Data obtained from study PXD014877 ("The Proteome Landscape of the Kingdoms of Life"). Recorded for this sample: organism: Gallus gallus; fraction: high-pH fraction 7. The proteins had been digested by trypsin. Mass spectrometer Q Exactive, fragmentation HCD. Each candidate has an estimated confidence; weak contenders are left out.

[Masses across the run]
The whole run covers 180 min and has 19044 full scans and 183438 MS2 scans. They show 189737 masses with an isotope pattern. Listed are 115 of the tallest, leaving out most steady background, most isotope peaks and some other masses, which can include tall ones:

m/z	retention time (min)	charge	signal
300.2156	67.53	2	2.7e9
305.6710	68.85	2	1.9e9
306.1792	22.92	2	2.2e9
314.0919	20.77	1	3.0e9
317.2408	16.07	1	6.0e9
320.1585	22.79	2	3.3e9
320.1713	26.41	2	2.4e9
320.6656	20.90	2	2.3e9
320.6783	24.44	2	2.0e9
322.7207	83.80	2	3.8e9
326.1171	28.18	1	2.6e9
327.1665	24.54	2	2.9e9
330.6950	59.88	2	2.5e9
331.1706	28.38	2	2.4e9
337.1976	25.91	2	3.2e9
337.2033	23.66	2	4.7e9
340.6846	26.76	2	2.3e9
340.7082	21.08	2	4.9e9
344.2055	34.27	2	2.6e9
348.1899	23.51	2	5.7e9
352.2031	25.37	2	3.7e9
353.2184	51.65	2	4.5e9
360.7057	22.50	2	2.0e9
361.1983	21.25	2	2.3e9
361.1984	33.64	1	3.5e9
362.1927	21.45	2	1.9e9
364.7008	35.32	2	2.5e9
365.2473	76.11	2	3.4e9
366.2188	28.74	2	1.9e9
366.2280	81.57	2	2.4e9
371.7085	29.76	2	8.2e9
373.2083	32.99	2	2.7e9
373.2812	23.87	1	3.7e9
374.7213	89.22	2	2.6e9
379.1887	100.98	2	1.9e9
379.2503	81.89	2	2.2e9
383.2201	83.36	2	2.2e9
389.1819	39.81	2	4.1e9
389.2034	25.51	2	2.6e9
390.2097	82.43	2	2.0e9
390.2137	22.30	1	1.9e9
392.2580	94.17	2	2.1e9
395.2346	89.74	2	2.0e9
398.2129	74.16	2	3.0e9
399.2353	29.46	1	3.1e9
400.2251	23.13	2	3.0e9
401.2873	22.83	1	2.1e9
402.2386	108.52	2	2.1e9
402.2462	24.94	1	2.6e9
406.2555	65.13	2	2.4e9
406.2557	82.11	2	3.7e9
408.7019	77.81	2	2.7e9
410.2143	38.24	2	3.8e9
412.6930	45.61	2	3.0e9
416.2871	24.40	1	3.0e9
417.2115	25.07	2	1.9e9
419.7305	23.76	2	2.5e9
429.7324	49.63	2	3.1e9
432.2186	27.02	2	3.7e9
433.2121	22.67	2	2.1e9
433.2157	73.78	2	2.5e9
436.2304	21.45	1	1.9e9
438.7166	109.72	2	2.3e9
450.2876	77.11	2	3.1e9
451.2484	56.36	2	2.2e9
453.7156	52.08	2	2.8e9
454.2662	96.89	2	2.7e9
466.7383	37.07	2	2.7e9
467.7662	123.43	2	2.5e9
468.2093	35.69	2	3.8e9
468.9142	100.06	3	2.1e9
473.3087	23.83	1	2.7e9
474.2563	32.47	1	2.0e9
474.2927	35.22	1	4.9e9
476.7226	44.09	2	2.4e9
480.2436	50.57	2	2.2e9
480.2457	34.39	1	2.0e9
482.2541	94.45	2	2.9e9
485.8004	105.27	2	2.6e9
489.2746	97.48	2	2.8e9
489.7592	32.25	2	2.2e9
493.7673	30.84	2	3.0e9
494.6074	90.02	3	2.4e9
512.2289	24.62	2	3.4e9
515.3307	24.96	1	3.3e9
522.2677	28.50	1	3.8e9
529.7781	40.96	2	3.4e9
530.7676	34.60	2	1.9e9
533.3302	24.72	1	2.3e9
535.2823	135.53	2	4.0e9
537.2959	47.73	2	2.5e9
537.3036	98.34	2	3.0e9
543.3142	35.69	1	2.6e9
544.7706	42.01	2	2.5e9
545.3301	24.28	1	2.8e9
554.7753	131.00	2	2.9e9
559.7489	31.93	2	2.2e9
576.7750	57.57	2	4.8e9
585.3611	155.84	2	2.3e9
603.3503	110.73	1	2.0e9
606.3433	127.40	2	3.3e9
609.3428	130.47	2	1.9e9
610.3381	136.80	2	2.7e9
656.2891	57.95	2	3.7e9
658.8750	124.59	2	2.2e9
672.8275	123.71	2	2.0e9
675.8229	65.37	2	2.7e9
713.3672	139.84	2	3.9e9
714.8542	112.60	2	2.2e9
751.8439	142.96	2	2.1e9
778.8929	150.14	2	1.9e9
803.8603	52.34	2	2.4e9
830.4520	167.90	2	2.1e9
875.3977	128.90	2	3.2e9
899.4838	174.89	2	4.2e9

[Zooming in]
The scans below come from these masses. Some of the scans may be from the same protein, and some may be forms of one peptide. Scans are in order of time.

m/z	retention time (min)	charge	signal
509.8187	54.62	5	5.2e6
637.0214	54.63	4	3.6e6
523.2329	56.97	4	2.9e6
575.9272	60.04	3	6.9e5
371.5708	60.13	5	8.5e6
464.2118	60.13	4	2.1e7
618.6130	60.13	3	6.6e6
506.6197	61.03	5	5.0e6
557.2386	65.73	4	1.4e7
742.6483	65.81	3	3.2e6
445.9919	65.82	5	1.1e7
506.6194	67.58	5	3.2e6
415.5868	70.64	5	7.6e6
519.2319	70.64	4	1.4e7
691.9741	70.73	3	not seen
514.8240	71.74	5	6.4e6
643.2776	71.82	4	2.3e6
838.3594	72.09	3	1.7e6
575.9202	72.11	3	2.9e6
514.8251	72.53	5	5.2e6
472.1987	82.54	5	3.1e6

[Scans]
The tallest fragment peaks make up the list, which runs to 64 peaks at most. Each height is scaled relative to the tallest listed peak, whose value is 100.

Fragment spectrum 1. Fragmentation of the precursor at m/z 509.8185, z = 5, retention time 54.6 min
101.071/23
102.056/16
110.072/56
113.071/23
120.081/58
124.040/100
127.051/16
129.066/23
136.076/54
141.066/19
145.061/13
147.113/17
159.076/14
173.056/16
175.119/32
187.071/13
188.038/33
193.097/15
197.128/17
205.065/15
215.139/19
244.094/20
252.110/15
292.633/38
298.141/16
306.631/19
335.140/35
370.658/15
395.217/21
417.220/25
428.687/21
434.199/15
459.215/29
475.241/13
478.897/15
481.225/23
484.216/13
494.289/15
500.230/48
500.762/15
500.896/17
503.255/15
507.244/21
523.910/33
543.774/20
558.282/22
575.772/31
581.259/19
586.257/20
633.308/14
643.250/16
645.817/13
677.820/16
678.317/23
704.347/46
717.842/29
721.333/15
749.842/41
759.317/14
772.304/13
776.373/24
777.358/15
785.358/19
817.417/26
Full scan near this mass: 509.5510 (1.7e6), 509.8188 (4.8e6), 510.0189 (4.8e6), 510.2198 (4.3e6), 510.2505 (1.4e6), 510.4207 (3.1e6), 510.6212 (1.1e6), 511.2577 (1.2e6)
Likeliest peptide: GM(+15.99)GGHGYGAGDAGSGFHGGGHFVHM(+15.99)R
Posterior probability: 0.90
Close rivals: none in contention
From: RRM domain-containing protein (RCJMB04_21b18, Q5F3D2)
Fragment matches: 175.119 [y1], 459.215 [y3], 558.282 [y4], 507.244 [y9^2+], 575.772 [y10^2+], 677.820 [y12^2+], 721.333 [y13^2+], 481.225 [y13^3+], 749.842 [y14^2+], 500.230 [y14^3+], 785.358 [y15^2+], 523.910 [y15^3+], 581.259 [y17^3+], 205.065 [b2], 395.217 [y3-CH4SO], 475.241 [y9-CH4SO^2+], 543.774 [y10-CH4SO^2+], 645.817 [y12-CH4SO^2+], 717.842 [y14-CH4SO^2+], 141.066 [b2-CH4SO], 244.094 [int. AGD], 252.110 [int. GGH], 110.072 [H immonium], 120.081 [F immonium], 136.076 [Y immonium], 678.317 [y12^2+ isotope]

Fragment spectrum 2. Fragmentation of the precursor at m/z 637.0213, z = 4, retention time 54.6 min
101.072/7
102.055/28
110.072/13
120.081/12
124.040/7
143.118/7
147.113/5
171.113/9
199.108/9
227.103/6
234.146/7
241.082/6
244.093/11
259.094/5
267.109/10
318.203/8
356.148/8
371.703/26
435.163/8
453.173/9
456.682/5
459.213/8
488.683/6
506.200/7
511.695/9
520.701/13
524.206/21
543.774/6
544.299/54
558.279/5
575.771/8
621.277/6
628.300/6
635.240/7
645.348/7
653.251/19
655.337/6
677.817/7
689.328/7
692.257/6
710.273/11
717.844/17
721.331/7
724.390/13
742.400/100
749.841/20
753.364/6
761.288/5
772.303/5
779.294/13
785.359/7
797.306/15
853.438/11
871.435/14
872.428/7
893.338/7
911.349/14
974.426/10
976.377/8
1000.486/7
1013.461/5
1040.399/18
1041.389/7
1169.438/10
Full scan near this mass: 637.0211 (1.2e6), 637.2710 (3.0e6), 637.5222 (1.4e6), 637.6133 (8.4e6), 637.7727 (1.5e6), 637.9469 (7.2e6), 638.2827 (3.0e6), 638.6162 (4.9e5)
Same neutral mass as scan 1, at another charge and at about the same time. Shared peaks include scan 1's y3, y4, y10^2+, y12^2+, y13^2+, y14^2+ and y15^2+.
Likeliest peptide: GM(+15.99)GGHGYGAGDAGSGFHGGGHFVHM(+15.99)R
Posterior probability: 0.90
Close rivals: none in contention
From: RRM domain-containing protein (RCJMB04_21b18, Q5F3D2)
Fragment matches: 459.213 [y3], 558.279 [y4], 575.771 [y10^2+], 677.817 [y12^2+], 721.331 [y13^2+], 749.841 [y14^2+], 785.359 [y15^2+], 488.683 [b11^2+], 524.206 [b12^2+], 543.774 [y10-CH4SO^2+], 689.328 [y13-CH4SO^2+], 717.844 [y14-CH4SO^2+], 753.364 [y15-CH4SO^2+], 110.072 [H immonium], 120.081 [F immonium]

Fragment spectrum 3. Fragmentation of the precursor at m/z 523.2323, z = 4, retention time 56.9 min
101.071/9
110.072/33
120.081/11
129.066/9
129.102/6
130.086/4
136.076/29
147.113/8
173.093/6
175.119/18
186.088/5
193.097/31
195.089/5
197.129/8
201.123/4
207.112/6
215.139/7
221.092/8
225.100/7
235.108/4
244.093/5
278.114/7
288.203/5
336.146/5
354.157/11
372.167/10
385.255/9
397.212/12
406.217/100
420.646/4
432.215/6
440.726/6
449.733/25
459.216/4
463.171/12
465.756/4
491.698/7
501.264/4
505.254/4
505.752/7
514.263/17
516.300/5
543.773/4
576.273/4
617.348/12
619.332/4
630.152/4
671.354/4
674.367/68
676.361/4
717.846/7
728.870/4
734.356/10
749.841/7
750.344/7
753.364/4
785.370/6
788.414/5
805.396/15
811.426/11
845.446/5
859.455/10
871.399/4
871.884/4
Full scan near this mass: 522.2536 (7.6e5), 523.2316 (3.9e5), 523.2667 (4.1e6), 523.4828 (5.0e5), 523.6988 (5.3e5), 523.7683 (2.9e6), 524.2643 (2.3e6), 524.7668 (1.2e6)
Relative to scan 2, this peptide measures about 455.16 Da lighter. The peaks in common include that scan's y3, y14^2+ and y15^2+.
Likeliest peptide: GYGAGDAGSGFHGGGHFVHM(+15.99)R
Posterior probability: 0.55
Close rivals: none in contention
From: RRM domain-containing protein (RCJMB04_21b18, Q5F3D2), if the peptide is right
Fragment matches: 175.119 [y1], 459.216 [y3], 749.841 [y14^2+], 785.370 [y15^2+], 871.399 [y17^2+], 221.092 [b2], 278.114 [b3], 717.846 [y14-CH4SO^2+], 753.364 [y15-CH4SO^2+], 193.097 [a2], 186.088 [int. GAG], 244.093 [int. AGD], 110.072 [H immonium], 120.081 [F immonium], 136.076 [Y immonium], 750.344 [y14^2+ isotope]

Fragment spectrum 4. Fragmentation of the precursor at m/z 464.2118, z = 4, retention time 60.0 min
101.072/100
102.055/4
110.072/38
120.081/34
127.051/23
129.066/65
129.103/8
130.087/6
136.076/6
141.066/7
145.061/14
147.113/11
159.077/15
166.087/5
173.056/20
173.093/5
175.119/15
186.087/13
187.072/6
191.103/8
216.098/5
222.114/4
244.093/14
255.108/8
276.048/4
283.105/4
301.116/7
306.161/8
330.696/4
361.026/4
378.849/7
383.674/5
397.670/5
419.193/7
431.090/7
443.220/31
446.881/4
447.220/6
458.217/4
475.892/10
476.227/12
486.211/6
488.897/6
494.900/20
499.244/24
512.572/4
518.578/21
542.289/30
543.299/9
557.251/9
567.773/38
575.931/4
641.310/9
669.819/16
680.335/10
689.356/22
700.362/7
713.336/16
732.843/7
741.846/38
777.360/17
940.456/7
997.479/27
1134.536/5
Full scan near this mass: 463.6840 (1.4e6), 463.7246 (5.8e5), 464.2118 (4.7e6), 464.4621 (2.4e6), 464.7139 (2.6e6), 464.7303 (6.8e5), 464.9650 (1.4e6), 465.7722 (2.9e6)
Likeliest peptide: GAGDAGSGFHGGGHFVHMR
Posterior probability: 0.99
Close rivals: none in contention
From: RRM domain-containing protein (RCJMB04_21b18, Q5F3D2)
Fragment matches: 175.119 [y1], 306.161 [y2], 443.220 [y3], 222.114 [y3^2+], 542.289 [y4], 689.356 [y5], 940.456 [y8], 997.479 [y9], 499.244 [y9^2+], 1134.536 [y10], 567.773 [y10^2+], 378.849 [y10^3+], 641.310 [y11^2+], 669.819 [y12^2+], 446.881 [y12^3+], 713.336 [y13^2+], 475.892 [y13^3+], 741.846 [y14^2+], 494.900 [y14^3+], 777.360 [y15^2+], 518.578 [y15^3+], 575.931 [y17^3+], 129.066 [b2], 186.087 [b3], 301.116 [b4], 732.843 [y14-H2O^2+], 283.105 [b4-H2O], 101.072 [a2], 127.051 [int. GS-H2O], 145.061 [int. GS], 159.077 [int. DA-CO], 173.056 [int. GD], 187.072 [int. DA], 216.098 [int. AGS], 244.093 [int. AGD], 110.072 [H immonium], 120.081 [F immonium], 447.220 [y12^3+ isotope], 476.227 [y13^3+ isotope]

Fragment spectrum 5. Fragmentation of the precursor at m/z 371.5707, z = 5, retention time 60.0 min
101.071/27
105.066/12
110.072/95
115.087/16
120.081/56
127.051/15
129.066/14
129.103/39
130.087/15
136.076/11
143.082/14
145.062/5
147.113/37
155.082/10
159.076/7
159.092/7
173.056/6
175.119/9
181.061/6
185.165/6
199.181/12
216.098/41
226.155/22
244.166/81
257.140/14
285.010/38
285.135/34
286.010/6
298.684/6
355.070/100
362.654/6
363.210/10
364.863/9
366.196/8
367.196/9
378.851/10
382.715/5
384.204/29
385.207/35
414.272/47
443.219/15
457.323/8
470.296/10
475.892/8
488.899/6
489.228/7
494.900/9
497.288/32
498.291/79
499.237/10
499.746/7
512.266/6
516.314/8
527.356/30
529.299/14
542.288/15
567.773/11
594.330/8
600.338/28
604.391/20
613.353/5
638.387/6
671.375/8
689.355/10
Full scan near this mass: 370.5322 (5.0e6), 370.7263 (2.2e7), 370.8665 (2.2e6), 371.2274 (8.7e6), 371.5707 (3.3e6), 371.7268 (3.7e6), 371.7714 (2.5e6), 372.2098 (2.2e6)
Same neutral mass as scan 4, at another charge and at about the same time. Recurring here: scan 4's y1, y3, y4, y5, y10^2+, y10^3+, y13^3+ and y14^3+.
Likeliest peptide: GAGDAGSGFHGGGHFVHMR
Posterior probability: 0.95
Close rivals: none in contention
From: RRM domain-containing protein (RCJMB04_21b18, Q5F3D2)
Fragment matches: 175.119 [y1], 443.219 [y3], 542.288 [y4], 689.355 [y5], 567.773 [y10^2+], 378.851 [y10^3+], 475.892 [y13^3+], 494.900 [y14^3+], 129.066 [b2], 101.071 [a2], 216.098 [int. AGS], 384.204 [int. HFV], 110.072 [H immonium], 120.081 [F immonium]

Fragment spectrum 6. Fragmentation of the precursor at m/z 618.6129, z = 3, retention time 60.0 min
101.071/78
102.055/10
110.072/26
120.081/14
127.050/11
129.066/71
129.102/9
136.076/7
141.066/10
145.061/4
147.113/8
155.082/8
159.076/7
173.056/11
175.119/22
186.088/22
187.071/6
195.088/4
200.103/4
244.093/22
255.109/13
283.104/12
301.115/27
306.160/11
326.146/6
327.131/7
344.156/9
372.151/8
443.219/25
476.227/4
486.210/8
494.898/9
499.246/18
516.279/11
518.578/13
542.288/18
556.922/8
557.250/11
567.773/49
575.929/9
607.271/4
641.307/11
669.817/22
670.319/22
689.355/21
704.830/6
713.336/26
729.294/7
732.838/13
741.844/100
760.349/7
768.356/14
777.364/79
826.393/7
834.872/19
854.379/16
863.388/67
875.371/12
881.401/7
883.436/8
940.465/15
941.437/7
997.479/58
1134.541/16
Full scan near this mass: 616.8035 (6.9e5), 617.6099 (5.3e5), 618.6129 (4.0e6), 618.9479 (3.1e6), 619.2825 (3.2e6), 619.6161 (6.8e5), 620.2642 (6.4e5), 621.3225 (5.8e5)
The same neutral mass as scan 5, at another charge and at about the same time. Recurring here: that scan's b2, y1, y3, y4, y5 and y10^2+.
Likeliest peptide: GAGDAGSGFHGGGHFVHMR
Posterior probability: 0.99
Close rivals: none in contention
From: RRM domain-containing protein (RCJMB04_21b18, Q5F3D2)
Fragment matches: 175.119 [y1], 306.160 [y2], 443.219 [y3], 542.288 [y4], 689.355 [y5], 883.436 [y7], 940.465 [y8], 997.479 [y9], 499.246 [y9^2+], 1134.541 [y10], 567.773 [y10^2+], 641.307 [y11^2+], 669.817 [y12^2+], 713.336 [y13^2+], 741.844 [y14^2+], 777.364 [y15^2+], 834.872 [y16^2+], 556.922 [y16^3+], 863.388 [y17^2+], 575.929 [y17^3+], 129.066 [b2], 186.088 [b3], 301.115 [b4], 372.151 [b5], 732.838 [y14-H2O^2+], 768.356 [y15-H2O^2+], 854.379 [y17-H2O^2+], 283.104 [b4-H2O], 101.071 [a2], 344.156 [a5], 127.050 [int. GS-H2O], 145.061 [int. GS], 159.076 [int. DA-CO], 173.056 [int. GD], 187.071 [int. DA], 195.088 [int. HG], 244.093 [int. AGD], 110.072 [H immonium], 120.081 [F immonium], 670.319 [y12^2+ isotope]

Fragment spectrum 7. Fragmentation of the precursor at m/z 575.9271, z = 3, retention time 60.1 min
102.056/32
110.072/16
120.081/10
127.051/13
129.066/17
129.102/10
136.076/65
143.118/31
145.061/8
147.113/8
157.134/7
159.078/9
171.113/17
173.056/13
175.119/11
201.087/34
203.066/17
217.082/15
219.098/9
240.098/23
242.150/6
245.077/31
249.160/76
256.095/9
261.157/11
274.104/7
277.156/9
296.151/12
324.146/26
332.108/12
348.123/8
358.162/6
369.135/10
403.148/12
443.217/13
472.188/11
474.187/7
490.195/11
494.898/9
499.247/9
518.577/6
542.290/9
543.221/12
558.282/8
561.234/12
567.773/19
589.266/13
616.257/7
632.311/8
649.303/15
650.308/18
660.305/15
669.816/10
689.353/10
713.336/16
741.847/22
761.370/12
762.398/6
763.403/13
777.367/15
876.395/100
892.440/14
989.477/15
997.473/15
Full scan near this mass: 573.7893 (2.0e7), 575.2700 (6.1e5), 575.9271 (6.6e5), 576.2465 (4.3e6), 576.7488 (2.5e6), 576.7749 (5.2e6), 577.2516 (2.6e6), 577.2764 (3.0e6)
Compared with scan 6, the neutral mass is about 128.06 Da lighter. Shared peaks include scan 6's y5, y9, y9^2+, y10^2+, y12^2+, y13^2+, y14^2+ and y15^2+. Shifted by that mass: scan 6's b4 to 173.056 (b2 here).
Likeliest peptide: GDAGSGFHGGGHFVHMR
Posterior probability: 0.99
Close rivals: none in contention
From: RRM domain-containing protein (RCJMB04_21b18, Q5F3D2)
Fragment matches: 175.119 [y1], 443.217 [y3], 542.290 [y4], 689.353 [y5], 997.473 [y9], 499.247 [y9^2+], 567.773 [y10^2+], 669.816 [y12^2+], 713.336 [y13^2+], 741.847 [y14^2+], 494.898 [y14^3+], 777.367 [y15^2+], 518.577 [y15^3+], 173.056 [b2], 145.061 [a2], 110.072 [H immonium], 120.081 [F immonium]

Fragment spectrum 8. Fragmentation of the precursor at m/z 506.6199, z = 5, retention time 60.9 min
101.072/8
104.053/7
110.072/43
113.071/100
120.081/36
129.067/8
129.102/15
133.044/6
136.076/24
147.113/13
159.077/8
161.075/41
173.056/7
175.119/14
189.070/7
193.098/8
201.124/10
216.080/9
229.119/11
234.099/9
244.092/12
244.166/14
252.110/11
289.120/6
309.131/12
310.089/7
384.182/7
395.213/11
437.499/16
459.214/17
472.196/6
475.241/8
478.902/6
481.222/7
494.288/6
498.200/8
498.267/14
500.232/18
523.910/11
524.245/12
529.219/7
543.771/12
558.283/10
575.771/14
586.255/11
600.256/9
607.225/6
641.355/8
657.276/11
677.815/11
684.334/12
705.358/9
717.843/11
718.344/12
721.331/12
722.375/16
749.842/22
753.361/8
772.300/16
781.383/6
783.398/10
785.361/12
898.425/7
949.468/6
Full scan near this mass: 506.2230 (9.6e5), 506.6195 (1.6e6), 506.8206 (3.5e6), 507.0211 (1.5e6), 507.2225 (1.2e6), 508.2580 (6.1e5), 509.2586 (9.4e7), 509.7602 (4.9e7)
Compared with scan 2, this peptide measures about 15.99 Da lighter. Recurring here: that scan's y3, y4, y10^2+, y12^2+, y13^2+, y14^2+ and y15^2+.
Likeliest peptide: GMGGHGYGAGDAGSGFHGGGHFVHM(+15.99)R
Posterior probability: 0.90
Close rivals: none in contention
From: RRM domain-containing protein (RCJMB04_21b18, Q5F3D2)
Fragment matches: 175.119 [y1], 459.214 [y3], 558.283 [y4], 705.358 [y5], 575.771 [y10^2+], 384.182 [y10^3+], 677.815 [y12^2+], 721.331 [y13^2+], 481.222 [y13^3+], 749.842 [y14^2+], 500.232 [y14^3+], 785.361 [y15^2+], 523.910 [y15^3+], 189.070 [b2], 395.213 [y3-CH4SO], 641.355 [y5-CH4SO], 543.771 [y10-CH4SO^2+], 717.843 [y14-CH4SO^2+], 753.361 [y15-CH4SO^2+], 161.075 [a2], 244.092 [int. AGD], 252.110 [int. GGH], 309.131 [int. GGHG], 104.053 [M immonium], 110.072 [H immonium], 120.081 [F immonium], 136.076 [Y immonium], 524.245 [y15^3+ isotope], 718.344 [y14-CH4SO^2+ isotope]

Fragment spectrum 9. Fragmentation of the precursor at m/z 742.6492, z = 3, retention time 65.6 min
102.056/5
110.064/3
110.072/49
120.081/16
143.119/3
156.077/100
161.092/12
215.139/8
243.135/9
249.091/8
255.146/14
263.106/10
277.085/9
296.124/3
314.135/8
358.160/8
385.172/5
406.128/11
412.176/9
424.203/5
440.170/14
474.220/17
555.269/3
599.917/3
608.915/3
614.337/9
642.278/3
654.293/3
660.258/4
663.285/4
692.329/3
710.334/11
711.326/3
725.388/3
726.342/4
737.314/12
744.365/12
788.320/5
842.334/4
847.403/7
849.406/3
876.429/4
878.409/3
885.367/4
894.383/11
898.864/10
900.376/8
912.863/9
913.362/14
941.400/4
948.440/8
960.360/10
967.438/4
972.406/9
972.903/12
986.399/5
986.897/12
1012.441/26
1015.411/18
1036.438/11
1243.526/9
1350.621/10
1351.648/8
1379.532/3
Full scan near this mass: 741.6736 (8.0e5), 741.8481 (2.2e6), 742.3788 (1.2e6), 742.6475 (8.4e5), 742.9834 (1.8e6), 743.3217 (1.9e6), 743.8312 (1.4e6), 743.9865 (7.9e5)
Relative to scan 8, the neutral mass is about 303.14 Da lighter. Shifted by that mass, divided by the ion's charge: that scan's y3 to 156.077 (y1 here), y4 to 255.146 (y2 here), y10^2+ to 424.203 (y8^2+ here).
Likeliest peptide: GMGGHGYGAGDAGSGFHGGGHFVH
Posterior probability: 0.90
Close rivals: none in contention
From: RRM domain-containing protein (RCJMB04_21b18, Q5F3D2)
Fragment matches: 156.077 [y1], 255.146 [y2], 710.334 [y7], 847.403 [y8], 424.203 [y8^2+], 440.170 [b5], 660.258 [b7], 788.320 [b9], 960.360 [b11], 1379.532 [b16], 912.863 [b21^2+], 986.399 [b22^2+], 412.176 [a5], 110.072 [H immonium], 120.081 [F immonium], 913.362 [b21^2+ isotope]

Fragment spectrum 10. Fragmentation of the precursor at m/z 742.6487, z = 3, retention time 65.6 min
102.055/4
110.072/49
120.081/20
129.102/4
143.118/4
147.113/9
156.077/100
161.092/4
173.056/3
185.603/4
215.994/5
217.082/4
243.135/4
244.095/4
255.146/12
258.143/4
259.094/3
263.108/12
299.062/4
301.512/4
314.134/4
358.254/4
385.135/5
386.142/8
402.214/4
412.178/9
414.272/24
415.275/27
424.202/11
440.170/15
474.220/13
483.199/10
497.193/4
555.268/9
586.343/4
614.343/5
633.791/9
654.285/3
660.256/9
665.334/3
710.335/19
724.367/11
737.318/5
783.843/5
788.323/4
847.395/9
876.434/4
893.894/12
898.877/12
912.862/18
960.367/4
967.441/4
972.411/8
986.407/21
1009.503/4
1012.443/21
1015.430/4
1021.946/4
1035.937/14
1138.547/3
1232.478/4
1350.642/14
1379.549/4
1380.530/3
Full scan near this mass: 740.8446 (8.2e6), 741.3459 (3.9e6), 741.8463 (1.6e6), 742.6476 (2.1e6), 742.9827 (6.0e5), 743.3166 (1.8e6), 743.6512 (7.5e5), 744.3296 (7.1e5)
The same precursor as scan 9 and at about the same time. The peaks in common include scan 9's b16, b21^2+, b22^2+, y1, y2, y7, y8 and y8^2+.
Likeliest peptide: GMGGHGYGAGDAGSGFHGGGHFVH
Posterior probability: 0.90
Close rivals: none in contention
From: RRM domain-containing protein (RCJMB04_21b18, Q5F3D2)
Fragment matches: 156.077 [y1], 255.146 [y2], 402.214 [y3], 710.335 [y7], 847.395 [y8], 424.202 [y8^2+], 633.791 [y13^2+], 783.843 [y17^2+], 893.894 [y19^2+], 440.170 [b5], 497.193 [b6], 660.256 [b7], 788.323 [b9], 960.367 [b11], 1232.478 [b15], 1379.549 [b16], 912.862 [b21^2+], 986.407 [b22^2+], 1035.937 [b23^2+], 412.178 [a5], 173.056 [int. GD], 244.095 [int. AGD], 110.072 [H immonium], 120.081 [F immonium]

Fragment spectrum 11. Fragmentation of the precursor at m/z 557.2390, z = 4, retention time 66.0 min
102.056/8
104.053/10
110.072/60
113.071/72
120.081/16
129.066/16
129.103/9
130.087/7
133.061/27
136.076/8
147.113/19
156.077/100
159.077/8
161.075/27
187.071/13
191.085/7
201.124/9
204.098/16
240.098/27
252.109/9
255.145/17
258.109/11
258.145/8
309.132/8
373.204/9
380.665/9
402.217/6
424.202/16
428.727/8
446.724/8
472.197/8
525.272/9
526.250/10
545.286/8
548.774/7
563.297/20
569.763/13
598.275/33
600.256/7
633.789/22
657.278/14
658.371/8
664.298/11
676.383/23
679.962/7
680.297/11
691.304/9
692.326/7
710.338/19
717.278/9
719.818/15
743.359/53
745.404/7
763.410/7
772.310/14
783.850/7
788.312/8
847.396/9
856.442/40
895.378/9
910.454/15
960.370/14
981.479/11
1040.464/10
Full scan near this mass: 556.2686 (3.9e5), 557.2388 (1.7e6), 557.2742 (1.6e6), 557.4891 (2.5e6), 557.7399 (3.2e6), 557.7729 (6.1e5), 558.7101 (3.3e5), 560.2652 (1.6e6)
The same neutral mass as scan 9, at another charge and at about the same time. Recurring here: scan 9's b9, b11, y1, y2, y7, y8 and y8^2+.
Likeliest peptide: GMGGHGYGAGDAGSGFHGGGHFVH
Posterior probability: 0.99
Close rivals: none in contention
From: RRM domain-containing protein (RCJMB04_21b18, Q5F3D2)
Fragment matches: 156.077 [y1], 255.145 [y2], 402.217 [y3], 710.338 [y7], 847.396 [y8], 424.202 [y8^2+], 526.250 [y10^2+], 569.763 [y11^2+], 598.275 [y12^2+], 633.789 [y13^2+], 691.304 [y14^2+], 719.818 [y15^2+], 783.850 [y17^2+], 679.962 [y22^3+], 717.278 [b8], 788.312 [b9], 960.370 [b11], 240.098 [b6-H2O^2+], 161.075 [a2], 129.066 [int. GA], 159.077 [int. DA-CO], 187.071 [int. DA], 252.109 [int. GGH], 309.132 [int. GGHG], 104.053 [M immonium], 110.072 [H immonium], 120.081 [F immonium], 136.076 [Y immonium], 680.297 [y22^3+ isotope]

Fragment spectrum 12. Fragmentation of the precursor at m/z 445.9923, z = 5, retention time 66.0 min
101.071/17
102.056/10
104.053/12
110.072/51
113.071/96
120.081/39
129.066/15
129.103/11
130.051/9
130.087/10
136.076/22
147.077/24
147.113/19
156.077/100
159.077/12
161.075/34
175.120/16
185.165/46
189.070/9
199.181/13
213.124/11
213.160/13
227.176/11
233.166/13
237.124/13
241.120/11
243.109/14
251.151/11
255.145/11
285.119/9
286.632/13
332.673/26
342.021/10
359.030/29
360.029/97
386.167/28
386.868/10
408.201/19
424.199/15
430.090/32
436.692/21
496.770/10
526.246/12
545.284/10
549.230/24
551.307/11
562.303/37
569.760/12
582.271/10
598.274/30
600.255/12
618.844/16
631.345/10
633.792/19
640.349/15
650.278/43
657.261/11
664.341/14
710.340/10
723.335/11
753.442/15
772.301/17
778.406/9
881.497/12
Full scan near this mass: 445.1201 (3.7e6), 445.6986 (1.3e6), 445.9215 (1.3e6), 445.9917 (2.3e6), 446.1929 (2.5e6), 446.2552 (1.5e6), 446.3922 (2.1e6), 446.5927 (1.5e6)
The same neutral mass as scan 9, in a different charge state and at about the same time. The peaks in common include scan 9's y1, y2, y7 and y8^2+.
Likeliest peptide: GMGGHGYGAGDAGSGFHGGGHFVH
Posterior probability: 0.90
Close rivals: none in contention
From: RRM domain-containing protein (RCJMB04_21b18, Q5F3D2)
Fragment matches: 156.077 [y1], 255.145 [y2], 710.340 [y7], 424.199 [y8^2+], 526.246 [y10^2+], 569.760 [y11^2+], 598.274 [y12^2+], 633.792 [y13^2+], 189.070 [b2], 161.075 [a2], 104.053 [M immonium], 110.072 [H immonium], 120.081 [F immonium], 136.076 [Y immonium]

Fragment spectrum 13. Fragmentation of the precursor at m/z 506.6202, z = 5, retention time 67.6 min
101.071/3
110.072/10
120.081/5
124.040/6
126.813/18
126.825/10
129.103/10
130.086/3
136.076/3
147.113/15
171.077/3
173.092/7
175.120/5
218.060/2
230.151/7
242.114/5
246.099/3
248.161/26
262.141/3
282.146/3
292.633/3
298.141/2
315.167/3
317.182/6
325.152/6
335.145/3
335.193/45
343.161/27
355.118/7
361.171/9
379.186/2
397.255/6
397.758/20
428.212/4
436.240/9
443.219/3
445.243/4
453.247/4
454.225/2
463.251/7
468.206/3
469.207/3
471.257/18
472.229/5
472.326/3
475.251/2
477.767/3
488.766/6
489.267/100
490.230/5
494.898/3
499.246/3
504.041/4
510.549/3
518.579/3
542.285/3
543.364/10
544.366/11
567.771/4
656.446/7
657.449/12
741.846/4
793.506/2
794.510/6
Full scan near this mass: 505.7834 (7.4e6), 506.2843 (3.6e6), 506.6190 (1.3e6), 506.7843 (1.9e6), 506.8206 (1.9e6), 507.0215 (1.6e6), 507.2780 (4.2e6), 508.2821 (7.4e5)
Compared with scan 2, the neutral mass is about 15.99 Da lighter. Moved by the same mass, divided by the ion's charge: scan 2's y3 to 443.219, y4 to 542.285, y10^2+ to 567.771, y14^2+ to 741.846.
Likeliest peptide: GM(+15.99)GGHGYGAGDAGSGFHGGGHFVHMR
Posterior probability: 0.90
Close rivals: none in contention
From: RRM domain-containing protein (RCJMB04_21b18, Q5F3D2)
Fragment matches: 175.120 [y1], 443.219 [y3], 542.285 [y4], 499.246 [y9^2+], 567.771 [y10^2+], 741.846 [y14^2+], 494.898 [y14^3+], 518.579 [y15^3+], 110.072 [H immonium], 120.081 [F immonium], 136.076 [Y immonium]
Probable second peptide in the scan: GC(+57.02)HLAIIAR (2+), giving 218.060 [b2], 355.118 [b3], 468.206 [b4], 472.326 [y4], 543.364 [y5], 656.446 [y6], 793.506 [y7]

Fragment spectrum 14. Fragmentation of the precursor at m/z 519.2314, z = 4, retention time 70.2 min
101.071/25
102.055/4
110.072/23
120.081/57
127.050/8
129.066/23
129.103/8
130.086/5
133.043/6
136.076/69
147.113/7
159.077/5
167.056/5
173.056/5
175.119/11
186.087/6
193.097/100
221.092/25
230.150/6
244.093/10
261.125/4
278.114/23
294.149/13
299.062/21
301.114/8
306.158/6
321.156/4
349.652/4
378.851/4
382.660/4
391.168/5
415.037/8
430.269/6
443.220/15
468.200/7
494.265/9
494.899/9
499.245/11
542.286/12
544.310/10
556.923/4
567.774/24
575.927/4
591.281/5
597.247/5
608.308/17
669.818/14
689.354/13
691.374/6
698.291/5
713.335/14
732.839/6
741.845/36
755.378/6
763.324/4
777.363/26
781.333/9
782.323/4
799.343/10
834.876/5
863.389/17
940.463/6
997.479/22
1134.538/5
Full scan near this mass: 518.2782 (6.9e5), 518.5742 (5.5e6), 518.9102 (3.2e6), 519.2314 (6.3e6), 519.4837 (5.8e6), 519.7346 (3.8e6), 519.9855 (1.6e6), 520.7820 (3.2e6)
Against scan 4, this peptide measures about 220.08 Da heavier. The peaks in common include that scan's y10^2+, y10^3+, y12^2+, y13^2+, y14^2+, y14^3+, y15^2+ and y17^3+.
Likeliest peptide: GYGAGDAGSGFHGGGHFVHMR
Posterior probability: 0.99
Close rivals: none in contention
From: RRM domain-containing protein (RCJMB04_21b18, Q5F3D2)
Fragment matches: 175.119 [y1], 306.158 [y2], 443.220 [y3], 542.286 [y4], 689.354 [y5], 940.463 [y8], 997.479 [y9], 499.245 [y9^2+], 1134.538 [y10], 567.774 [y10^2+], 378.851 [y10^3+], 669.818 [y12^2+], 713.335 [y13^2+], 741.845 [y14^2+], 494.899 [y14^3+], 777.363 [y15^2+], 834.876 [y16^2+], 556.923 [y16^3+], 863.389 [y17^2+], 575.927 [y17^3+], 221.092 [b2], 278.114 [b3], 732.839 [y14-H2O^2+], 193.097 [a2], 101.071 [int. GA-CO], 129.066 [int. GA], 173.056 [int. GD], 186.087 [int. GAG], 244.093 [int. AGD], 301.114 [int. GAGD], 110.072 [H immonium], 120.081 [F immonium], 136.076 [Y immonium]

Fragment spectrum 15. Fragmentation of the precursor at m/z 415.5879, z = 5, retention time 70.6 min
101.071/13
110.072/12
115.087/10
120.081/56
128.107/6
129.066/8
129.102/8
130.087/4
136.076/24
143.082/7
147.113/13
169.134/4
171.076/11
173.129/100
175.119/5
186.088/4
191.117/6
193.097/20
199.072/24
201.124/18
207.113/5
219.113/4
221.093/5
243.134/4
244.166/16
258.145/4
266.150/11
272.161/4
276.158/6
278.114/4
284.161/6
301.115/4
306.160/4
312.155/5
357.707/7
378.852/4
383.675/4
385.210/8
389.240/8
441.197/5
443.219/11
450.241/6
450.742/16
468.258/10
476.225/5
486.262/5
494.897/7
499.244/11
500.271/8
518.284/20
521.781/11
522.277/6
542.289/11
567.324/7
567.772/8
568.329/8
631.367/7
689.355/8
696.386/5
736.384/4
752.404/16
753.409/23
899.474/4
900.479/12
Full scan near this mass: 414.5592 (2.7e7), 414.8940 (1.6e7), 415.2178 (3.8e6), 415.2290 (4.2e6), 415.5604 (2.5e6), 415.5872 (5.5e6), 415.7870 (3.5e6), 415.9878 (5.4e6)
Same neutral mass as scan 14, at another charge and at about the same time. The peaks in common include that scan's y2, y3, y4, y5, y9^2+, y10^2+, y10^3+ and y14^3+.
Likeliest peptide: GYGAGDAGSGFHGGGHFVHMR
Posterior probability: 0.98
Close rivals: none in contention
From: RRM domain-containing protein (RCJMB04_21b18, Q5F3D2)
Fragment matches: 175.119 [y1], 306.160 [y2], 443.219 [y3], 542.289 [y4], 689.355 [y5], 499.244 [y9^2+], 567.772 [y10^2+], 378.852 [y10^3+], 494.897 [y14^3+], 221.093 [b2], 278.114 [b3], 193.097 [a2], 186.088 [int. GAG], 301.115 [int. GAGD], 110.072 [H immonium], 120.081 [F immonium], 136.076 [Y immonium]

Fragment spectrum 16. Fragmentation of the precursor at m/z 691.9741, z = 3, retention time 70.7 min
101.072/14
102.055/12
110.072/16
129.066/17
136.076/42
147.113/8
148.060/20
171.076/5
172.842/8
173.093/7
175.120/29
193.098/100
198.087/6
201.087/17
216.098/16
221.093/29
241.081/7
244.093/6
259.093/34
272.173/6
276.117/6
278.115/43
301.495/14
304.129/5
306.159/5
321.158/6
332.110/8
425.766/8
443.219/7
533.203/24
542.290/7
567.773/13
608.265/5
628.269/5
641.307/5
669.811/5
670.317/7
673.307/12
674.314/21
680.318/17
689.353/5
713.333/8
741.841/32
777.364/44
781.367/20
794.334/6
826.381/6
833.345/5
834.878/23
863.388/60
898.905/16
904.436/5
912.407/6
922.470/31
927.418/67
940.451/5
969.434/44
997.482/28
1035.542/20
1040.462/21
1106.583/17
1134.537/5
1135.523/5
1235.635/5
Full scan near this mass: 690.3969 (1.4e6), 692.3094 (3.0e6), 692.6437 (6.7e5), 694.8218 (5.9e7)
The same neutral mass as scan 15, in a different charge state and at about the same time. The peaks in common include scan 15's b2, b3, y1, y2, y3, y4, y5 and y10^2+.
Likeliest peptide: GYGAGDAGSGFHGGGHFVHMR
Posterior probability: 0.99
Close rivals: none in contention
From: RRM domain-containing protein (RCJMB04_21b18, Q5F3D2)
Fragment matches: 175.120 [y1], 306.159 [y2], 443.219 [y3], 542.290 [y4], 689.353 [y5], 940.451 [y8], 997.482 [y9], 1134.537 [y10], 567.773 [y10^2+], 641.307 [y11^2+], 669.811 [y12^2+], 713.333 [y13^2+], 741.841 [y14^2+], 777.364 [y15^2+], 834.878 [y16^2+], 863.388 [y17^2+], 898.905 [y18^2+], 927.418 [y19^2+], 221.093 [b2], 278.115 [b3], 193.098 [a2], 101.072 [int. GA-CO], 129.066 [int. GA], 198.087 [int. AGS-H2O], 216.098 [int. AGS], 244.093 [int. AGD], 110.072 [H immonium], 136.076 [Y immonium], 670.317 [y12^2+ isotope]

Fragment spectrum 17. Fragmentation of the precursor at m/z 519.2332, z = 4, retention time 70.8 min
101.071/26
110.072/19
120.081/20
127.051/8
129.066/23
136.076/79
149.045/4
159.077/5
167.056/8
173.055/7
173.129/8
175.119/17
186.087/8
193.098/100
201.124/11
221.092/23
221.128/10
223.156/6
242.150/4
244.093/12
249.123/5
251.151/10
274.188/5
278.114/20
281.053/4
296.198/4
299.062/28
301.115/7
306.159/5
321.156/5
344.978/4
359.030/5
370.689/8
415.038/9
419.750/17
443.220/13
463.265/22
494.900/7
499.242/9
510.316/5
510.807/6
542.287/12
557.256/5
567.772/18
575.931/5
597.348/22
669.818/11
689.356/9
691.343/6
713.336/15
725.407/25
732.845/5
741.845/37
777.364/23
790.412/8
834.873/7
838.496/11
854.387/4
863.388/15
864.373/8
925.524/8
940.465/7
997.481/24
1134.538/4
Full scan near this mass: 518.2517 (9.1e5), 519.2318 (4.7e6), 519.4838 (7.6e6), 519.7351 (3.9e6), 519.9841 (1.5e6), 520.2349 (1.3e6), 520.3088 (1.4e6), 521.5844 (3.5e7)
The same neutral mass as scan 15, in a different charge state and at about the same time. The peaks in common include that scan's y1, y2, y3, y4, y5, y9^2+, y10^2+ and y14^3+.
Likeliest peptide: GYGAGDAGSGFHGGGHFVHMR
Posterior probability: 0.99
Close rivals: none in contention
From: RRM domain-containing protein (RCJMB04_21b18, Q5F3D2)
Fragment matches: 175.119 [y1], 306.159 [y2], 443.220 [y3], 542.287 [y4], 689.356 [y5], 940.465 [y8], 997.481 [y9], 499.242 [y9^2+], 1134.538 [y10], 567.772 [y10^2+], 669.818 [y12^2+], 713.336 [y13^2+], 741.845 [y14^2+], 494.900 [y14^3+], 777.364 [y15^2+], 834.873 [y16^2+], 863.388 [y17^2+], 575.931 [y17^3+], 221.092 [b2], 278.114 [b3], 732.845 [y14-H2O^2+], 854.387 [y17-H2O^2+], 193.098 [a2], 101.071 [int. GA-CO], 129.066 [int. GA], 173.055 [int. GD], 186.087 [int. GAG], 244.093 [int. AGD], 301.115 [int. GAGD], 110.072 [H immonium], 120.081 [F immonium], 136.076 [Y immonium]

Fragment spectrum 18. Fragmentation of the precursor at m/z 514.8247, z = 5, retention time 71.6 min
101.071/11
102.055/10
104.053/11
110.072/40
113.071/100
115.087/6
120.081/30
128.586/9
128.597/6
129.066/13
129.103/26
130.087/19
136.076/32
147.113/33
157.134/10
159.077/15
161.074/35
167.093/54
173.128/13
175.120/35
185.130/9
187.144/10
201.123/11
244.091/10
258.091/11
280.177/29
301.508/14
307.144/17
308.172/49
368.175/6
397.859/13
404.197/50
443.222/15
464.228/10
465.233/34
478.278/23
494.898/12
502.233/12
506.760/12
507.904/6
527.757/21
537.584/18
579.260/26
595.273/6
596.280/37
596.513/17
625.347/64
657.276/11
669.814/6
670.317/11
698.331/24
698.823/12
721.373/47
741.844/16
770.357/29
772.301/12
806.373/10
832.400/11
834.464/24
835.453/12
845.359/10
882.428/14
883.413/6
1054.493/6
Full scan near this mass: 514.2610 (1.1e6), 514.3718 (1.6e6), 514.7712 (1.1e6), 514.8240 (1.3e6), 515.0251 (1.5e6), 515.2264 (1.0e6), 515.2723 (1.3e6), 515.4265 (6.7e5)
Likeliest peptide: GMGGHGYGAGDAGSGFHGGGH(+57.02)FVHMR
Posterior probability: 0.35
Close rivals: none in contention
From: RRM domain-containing protein (RCJMB04_21b18, Q5F3D2), if the peptide is right
Fragment matches: 175.120 [y1], 443.222 [y3], 1054.493 [y9], 527.757 [y9^2+], 596.280 [y10^2+], 397.859 [y10^3+], 669.814 [y11^2+], 698.331 [y12^2+], 741.844 [y13^2+], 494.898 [y13^3+], 770.357 [y14^2+], 537.584 [y15^3+], 161.074 [a2], 368.175 [int. VHM], 104.053 [M immonium], 110.072 [H immonium], 120.081 [F immonium], 136.076 [Y immonium]

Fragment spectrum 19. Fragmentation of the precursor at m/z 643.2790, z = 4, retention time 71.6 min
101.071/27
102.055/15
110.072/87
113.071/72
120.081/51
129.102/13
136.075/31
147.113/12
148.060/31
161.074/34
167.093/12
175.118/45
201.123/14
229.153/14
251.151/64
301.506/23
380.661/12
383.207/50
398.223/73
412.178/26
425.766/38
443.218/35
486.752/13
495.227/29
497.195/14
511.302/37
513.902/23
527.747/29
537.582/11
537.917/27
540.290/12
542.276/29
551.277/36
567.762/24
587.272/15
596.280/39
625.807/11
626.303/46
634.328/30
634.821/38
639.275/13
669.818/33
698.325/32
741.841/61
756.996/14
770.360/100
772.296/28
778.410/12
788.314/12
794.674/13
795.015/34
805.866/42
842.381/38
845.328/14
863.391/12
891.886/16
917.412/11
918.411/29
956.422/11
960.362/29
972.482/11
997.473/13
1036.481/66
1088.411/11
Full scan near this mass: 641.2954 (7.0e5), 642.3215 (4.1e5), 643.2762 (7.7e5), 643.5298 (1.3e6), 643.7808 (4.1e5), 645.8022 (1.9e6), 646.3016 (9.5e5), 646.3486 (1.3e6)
Likeliest peptide: GMGGHGYGAGDAGSGFHGGGH(+57.02)FVHMR
Posterior probability: 0.50
Close rivals: GMGGHGYGAGDAGSGFH(+57.02)GGGHFVHMR - 0.20
Same sequence; the site is what is uncertain.
From: RRM domain-containing protein (RCJMB04_21b18, Q5F3D2), if the peptide is right
Fragment matches, taking the likeliest candidate: 175.118 [y1], 443.218 [y3], 542.276 [y4], 997.473 [y8], 527.747 [y9^2+], 596.280 [y10^2+], 669.818 [y11^2+], 698.325 [y12^2+], 741.841 [y13^2+], 770.360 [y14^2+], 513.902 [y14^3+], 805.866 [y15^2+], 537.582 [y15^3+], 863.391 [y16^2+], 891.886 [y17^2+], 794.674 [y24^3+], 497.195 [b6], 788.314 [b9], 845.328 [b10], 960.362 [b11], 1088.411 [b13], 918.411 [y18-H2O^2+], 161.074 [a2], 110.072 [H immonium], 120.081 [F immonium], 136.075 [Y immonium], 795.015 [y24^3+ isotope]

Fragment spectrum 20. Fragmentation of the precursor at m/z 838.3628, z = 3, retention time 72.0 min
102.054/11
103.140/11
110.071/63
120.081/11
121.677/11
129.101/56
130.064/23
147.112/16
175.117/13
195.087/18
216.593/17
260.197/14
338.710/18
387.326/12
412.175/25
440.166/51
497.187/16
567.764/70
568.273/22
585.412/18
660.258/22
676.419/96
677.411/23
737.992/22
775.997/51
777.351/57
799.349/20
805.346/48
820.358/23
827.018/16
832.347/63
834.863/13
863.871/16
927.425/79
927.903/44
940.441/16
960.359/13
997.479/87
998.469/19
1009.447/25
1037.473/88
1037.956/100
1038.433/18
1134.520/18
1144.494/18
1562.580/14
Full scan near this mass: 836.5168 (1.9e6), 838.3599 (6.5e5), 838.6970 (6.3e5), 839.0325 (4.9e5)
Relative to scan 8, the neutral mass is about 16.00 Da lighter. The peaks in common include scan 8's y1. Shifted by that mass, divided by the ion's charge: that scan's y10^2+ to 567.764, y15^2+ to 777.351.
Likeliest peptide: GMGGHGYGAGDAGSGFHGGGHFVHMR
Posterior probability: 0.90
Close rivals: none in contention
From: RRM domain-containing protein (RCJMB04_21b18, Q5F3D2)
Fragment matches: 175.117 [y1], 940.441 [y8], 997.479 [y9], 1134.520 [y10], 567.764 [y10^2+], 777.351 [y15^2+], 834.863 [y16^2+], 927.425 [y19^2+], 1037.473 [y21^2+], 440.166 [b5], 497.187 [b6], 660.258 [b7], 960.359 [b11], 832.347 [precursor-H2O^3+], 195.087 [int. GH], 110.071 [H immonium], 120.081 [F immonium]

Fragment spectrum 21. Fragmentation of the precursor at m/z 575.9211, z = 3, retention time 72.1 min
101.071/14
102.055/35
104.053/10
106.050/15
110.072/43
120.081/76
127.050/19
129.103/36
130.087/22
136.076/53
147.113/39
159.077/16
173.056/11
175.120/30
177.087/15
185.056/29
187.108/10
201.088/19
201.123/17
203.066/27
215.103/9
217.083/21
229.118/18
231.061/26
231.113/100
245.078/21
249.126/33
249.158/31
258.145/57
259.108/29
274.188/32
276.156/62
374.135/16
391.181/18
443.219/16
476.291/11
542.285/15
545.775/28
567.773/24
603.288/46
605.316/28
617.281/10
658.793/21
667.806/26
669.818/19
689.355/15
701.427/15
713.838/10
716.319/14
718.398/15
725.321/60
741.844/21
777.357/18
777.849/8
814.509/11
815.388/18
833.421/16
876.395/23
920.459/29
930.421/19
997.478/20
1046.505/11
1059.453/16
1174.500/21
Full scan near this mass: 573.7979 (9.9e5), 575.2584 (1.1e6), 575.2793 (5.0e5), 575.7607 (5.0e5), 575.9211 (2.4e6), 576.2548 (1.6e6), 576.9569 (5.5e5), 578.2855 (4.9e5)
Same precursor as scan 7, but 12 min later. The peaks in common include scan 7's y3, y4, y5, y9, y10^2+, y12^2+, y14^2+ and y15^2+.
Likeliest peptide: GDAGSGFHGGGHFVHMR
Posterior probability: 0.90
Close rivals: none in contention
From: RRM domain-containing protein (RCJMB04_21b18, Q5F3D2)
Fragment matches: 175.120 [y1], 443.219 [y3], 542.285 [y4], 689.355 [y5], 997.478 [y9], 567.773 [y10^2+], 669.818 [y12^2+], 741.844 [y14^2+], 777.357 [y15^2+], 173.056 [b2], 104.053 [M immonium], 110.072 [H immonium], 120.081 [F immonium]

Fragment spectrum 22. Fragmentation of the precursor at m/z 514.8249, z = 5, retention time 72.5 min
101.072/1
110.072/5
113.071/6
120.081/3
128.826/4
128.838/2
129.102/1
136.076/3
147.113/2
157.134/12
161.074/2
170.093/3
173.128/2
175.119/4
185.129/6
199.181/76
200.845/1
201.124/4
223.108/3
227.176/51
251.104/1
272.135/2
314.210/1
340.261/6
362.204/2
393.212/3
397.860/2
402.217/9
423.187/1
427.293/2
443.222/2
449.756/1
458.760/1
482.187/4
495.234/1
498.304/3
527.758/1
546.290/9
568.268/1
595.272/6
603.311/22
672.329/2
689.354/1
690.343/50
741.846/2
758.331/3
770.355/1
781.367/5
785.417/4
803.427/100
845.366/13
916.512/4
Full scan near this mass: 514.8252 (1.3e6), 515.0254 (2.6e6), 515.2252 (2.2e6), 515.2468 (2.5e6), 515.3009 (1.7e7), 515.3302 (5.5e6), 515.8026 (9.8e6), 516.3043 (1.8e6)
Likeliest peptide: GMGGHGYGAGDAGSGFHGGGH(+57.02)FVHMR
Posterior probability: 0.30
Close rivals: none in contention
From: RRM domain-containing protein (RCJMB04_21b18, Q5F3D2), if the peptide is right
Fragment matches: 175.119 [y1], 443.222 [y3], 689.354 [y5], 527.758 [y9^2+], 397.860 [y10^3+], 741.846 [y13^2+], 770.355 [y14^2+], 672.329 [y5-NH3], 161.074 [a2], 110.072 [H immonium], 120.081 [F immonium], 136.076 [Y immonium]

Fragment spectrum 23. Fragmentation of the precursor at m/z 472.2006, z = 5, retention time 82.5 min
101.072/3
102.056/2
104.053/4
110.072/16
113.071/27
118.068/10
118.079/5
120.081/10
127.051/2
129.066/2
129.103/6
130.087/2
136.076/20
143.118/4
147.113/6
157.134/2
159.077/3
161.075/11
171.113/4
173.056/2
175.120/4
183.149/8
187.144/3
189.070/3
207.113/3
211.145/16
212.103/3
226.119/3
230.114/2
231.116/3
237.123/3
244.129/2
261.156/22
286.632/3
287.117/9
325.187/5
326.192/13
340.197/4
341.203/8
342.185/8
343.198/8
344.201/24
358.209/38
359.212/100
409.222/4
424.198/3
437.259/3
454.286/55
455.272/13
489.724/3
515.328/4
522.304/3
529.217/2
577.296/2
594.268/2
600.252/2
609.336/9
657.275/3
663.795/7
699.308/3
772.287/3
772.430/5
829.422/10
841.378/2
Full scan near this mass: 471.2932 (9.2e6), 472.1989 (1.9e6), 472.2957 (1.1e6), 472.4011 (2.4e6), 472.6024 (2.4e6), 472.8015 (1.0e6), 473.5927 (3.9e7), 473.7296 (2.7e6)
Against scan 11, this peptide measures about 131.04 Da heavier. Moved by the same mass, divided by the ion's charge: that scan's y1 to 287.117 (y2 here), y7 to 841.378 (y8 here), y8^2+ to 489.724 (y9^2+ here), y12^2+ to 663.795 (y13^2+ here), y13^2+ to 699.308 (y14^2+ here).
Likeliest peptide: GMGGHGYGAGDAGSGFHGGGHFVHM
Posterior probability: 0.90
Close rivals: none in contention
From: RRM domain-containing protein (RCJMB04_21b18, Q5F3D2)
Fragment matches: 287.117 [y2], 841.378 [y8], 489.724 [y9^2+], 663.795 [y13^2+], 699.308 [y14^2+], 189.070 [b2], 161.075 [a2], 104.053 [M immonium], 110.072 [H immonium], 120.081 [F immonium], 136.076 [Y immonium]

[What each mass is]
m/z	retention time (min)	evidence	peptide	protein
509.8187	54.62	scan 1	GM(+15.99)GGHGYGAGDAGSGFHGGGHFVHM(+15.99)R	RRM domain-containing protein (Q5F3D2)
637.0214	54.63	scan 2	GM(+15.99)GGHGYGAGDAGSGFHGGGHFVHM(+15.99)R	RRM domain-containing protein (Q5F3D2)
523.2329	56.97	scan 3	GYGAGDAGSGFHGGGHFVHM(+15.99)R (uncertain)	RRM domain-containing protein (Q5F3D2), if the peptide is right
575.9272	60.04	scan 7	GDAGSGFHGGGHFVHMR	RRM domain-containing protein (Q5F3D2)
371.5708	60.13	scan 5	GAGDAGSGFHGGGHFVHMR	RRM domain-containing protein (Q5F3D2)
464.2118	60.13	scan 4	GAGDAGSGFHGGGHFVHMR	RRM domain-containing protein (Q5F3D2)
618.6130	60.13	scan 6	GAGDAGSGFHGGGHFVHMR	RRM domain-containing protein (Q5F3D2)
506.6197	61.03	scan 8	GMGGHGYGAGDAGSGFHGGGHFVHM(+15.99)R	RRM domain-containing protein (Q5F3D2)
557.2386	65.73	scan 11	GMGGHGYGAGDAGSGFHGGGHFVH	RRM domain-containing protein (Q5F3D2)
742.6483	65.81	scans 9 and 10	GMGGHGYGAGDAGSGFHGGGHFVH	RRM domain-containing protein (Q5F3D2)
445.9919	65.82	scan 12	GMGGHGYGAGDAGSGFHGGGHFVH	RRM domain-containing protein (Q5F3D2)
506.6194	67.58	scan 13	GM(+15.99)GGHGYGAGDAGSGFHGGGHFVHMR	RRM domain-containing protein (Q5F3D2)
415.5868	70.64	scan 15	GYGAGDAGSGFHGGGHFVHMR	RRM domain-containing protein (Q5F3D2)
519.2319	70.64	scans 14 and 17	GYGAGDAGSGFHGGGHFVHMR	RRM domain-containing protein (Q5F3D2)
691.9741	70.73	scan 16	GYGAGDAGSGFHGGGHFVHMR	RRM domain-containing protein (Q5F3D2)
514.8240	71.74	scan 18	GMGGHGYGAGDAGSGFHGGGH(+57.02)FVHMR (only a guess)	RRM domain-containing protein (Q5F3D2), if the peptide is right
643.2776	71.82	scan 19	GMGGHGYGAGDAGSGFHGGGH(+57.02)FVHMR (only a guess)	RRM domain-containing protein (Q5F3D2), if the peptide is right
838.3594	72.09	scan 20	GMGGHGYGAGDAGSGFHGGGHFVHMR	RRM domain-containing protein (Q5F3D2)
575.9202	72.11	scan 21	GDAGSGFHGGGHFVHMR	RRM domain-containing protein (Q5F3D2)
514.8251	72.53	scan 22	GMGGHGYGAGDAGSGFHGGGH(+57.02)FVHMR (only a guess)	RRM domain-containing protein (Q5F3D2), if the peptide is right
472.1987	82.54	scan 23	GMGGHGYGAGDAGSGFHGGGHFVHM	RRM domain-containing protein (Q5F3D2)

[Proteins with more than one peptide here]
- Scans 1, 2, 4, 5, 6, 7, 8, 9, 10, 11, 12, 13, 14, 15, 16, 17, 20, 21 and 23: 6 peptides of RRM domain-containing protein (RCJMB04_21b18, Q5F3D2). These scans cover residues 178-203 of its 342 residues. Scans 3, 18, 19 and 22 may belong here too.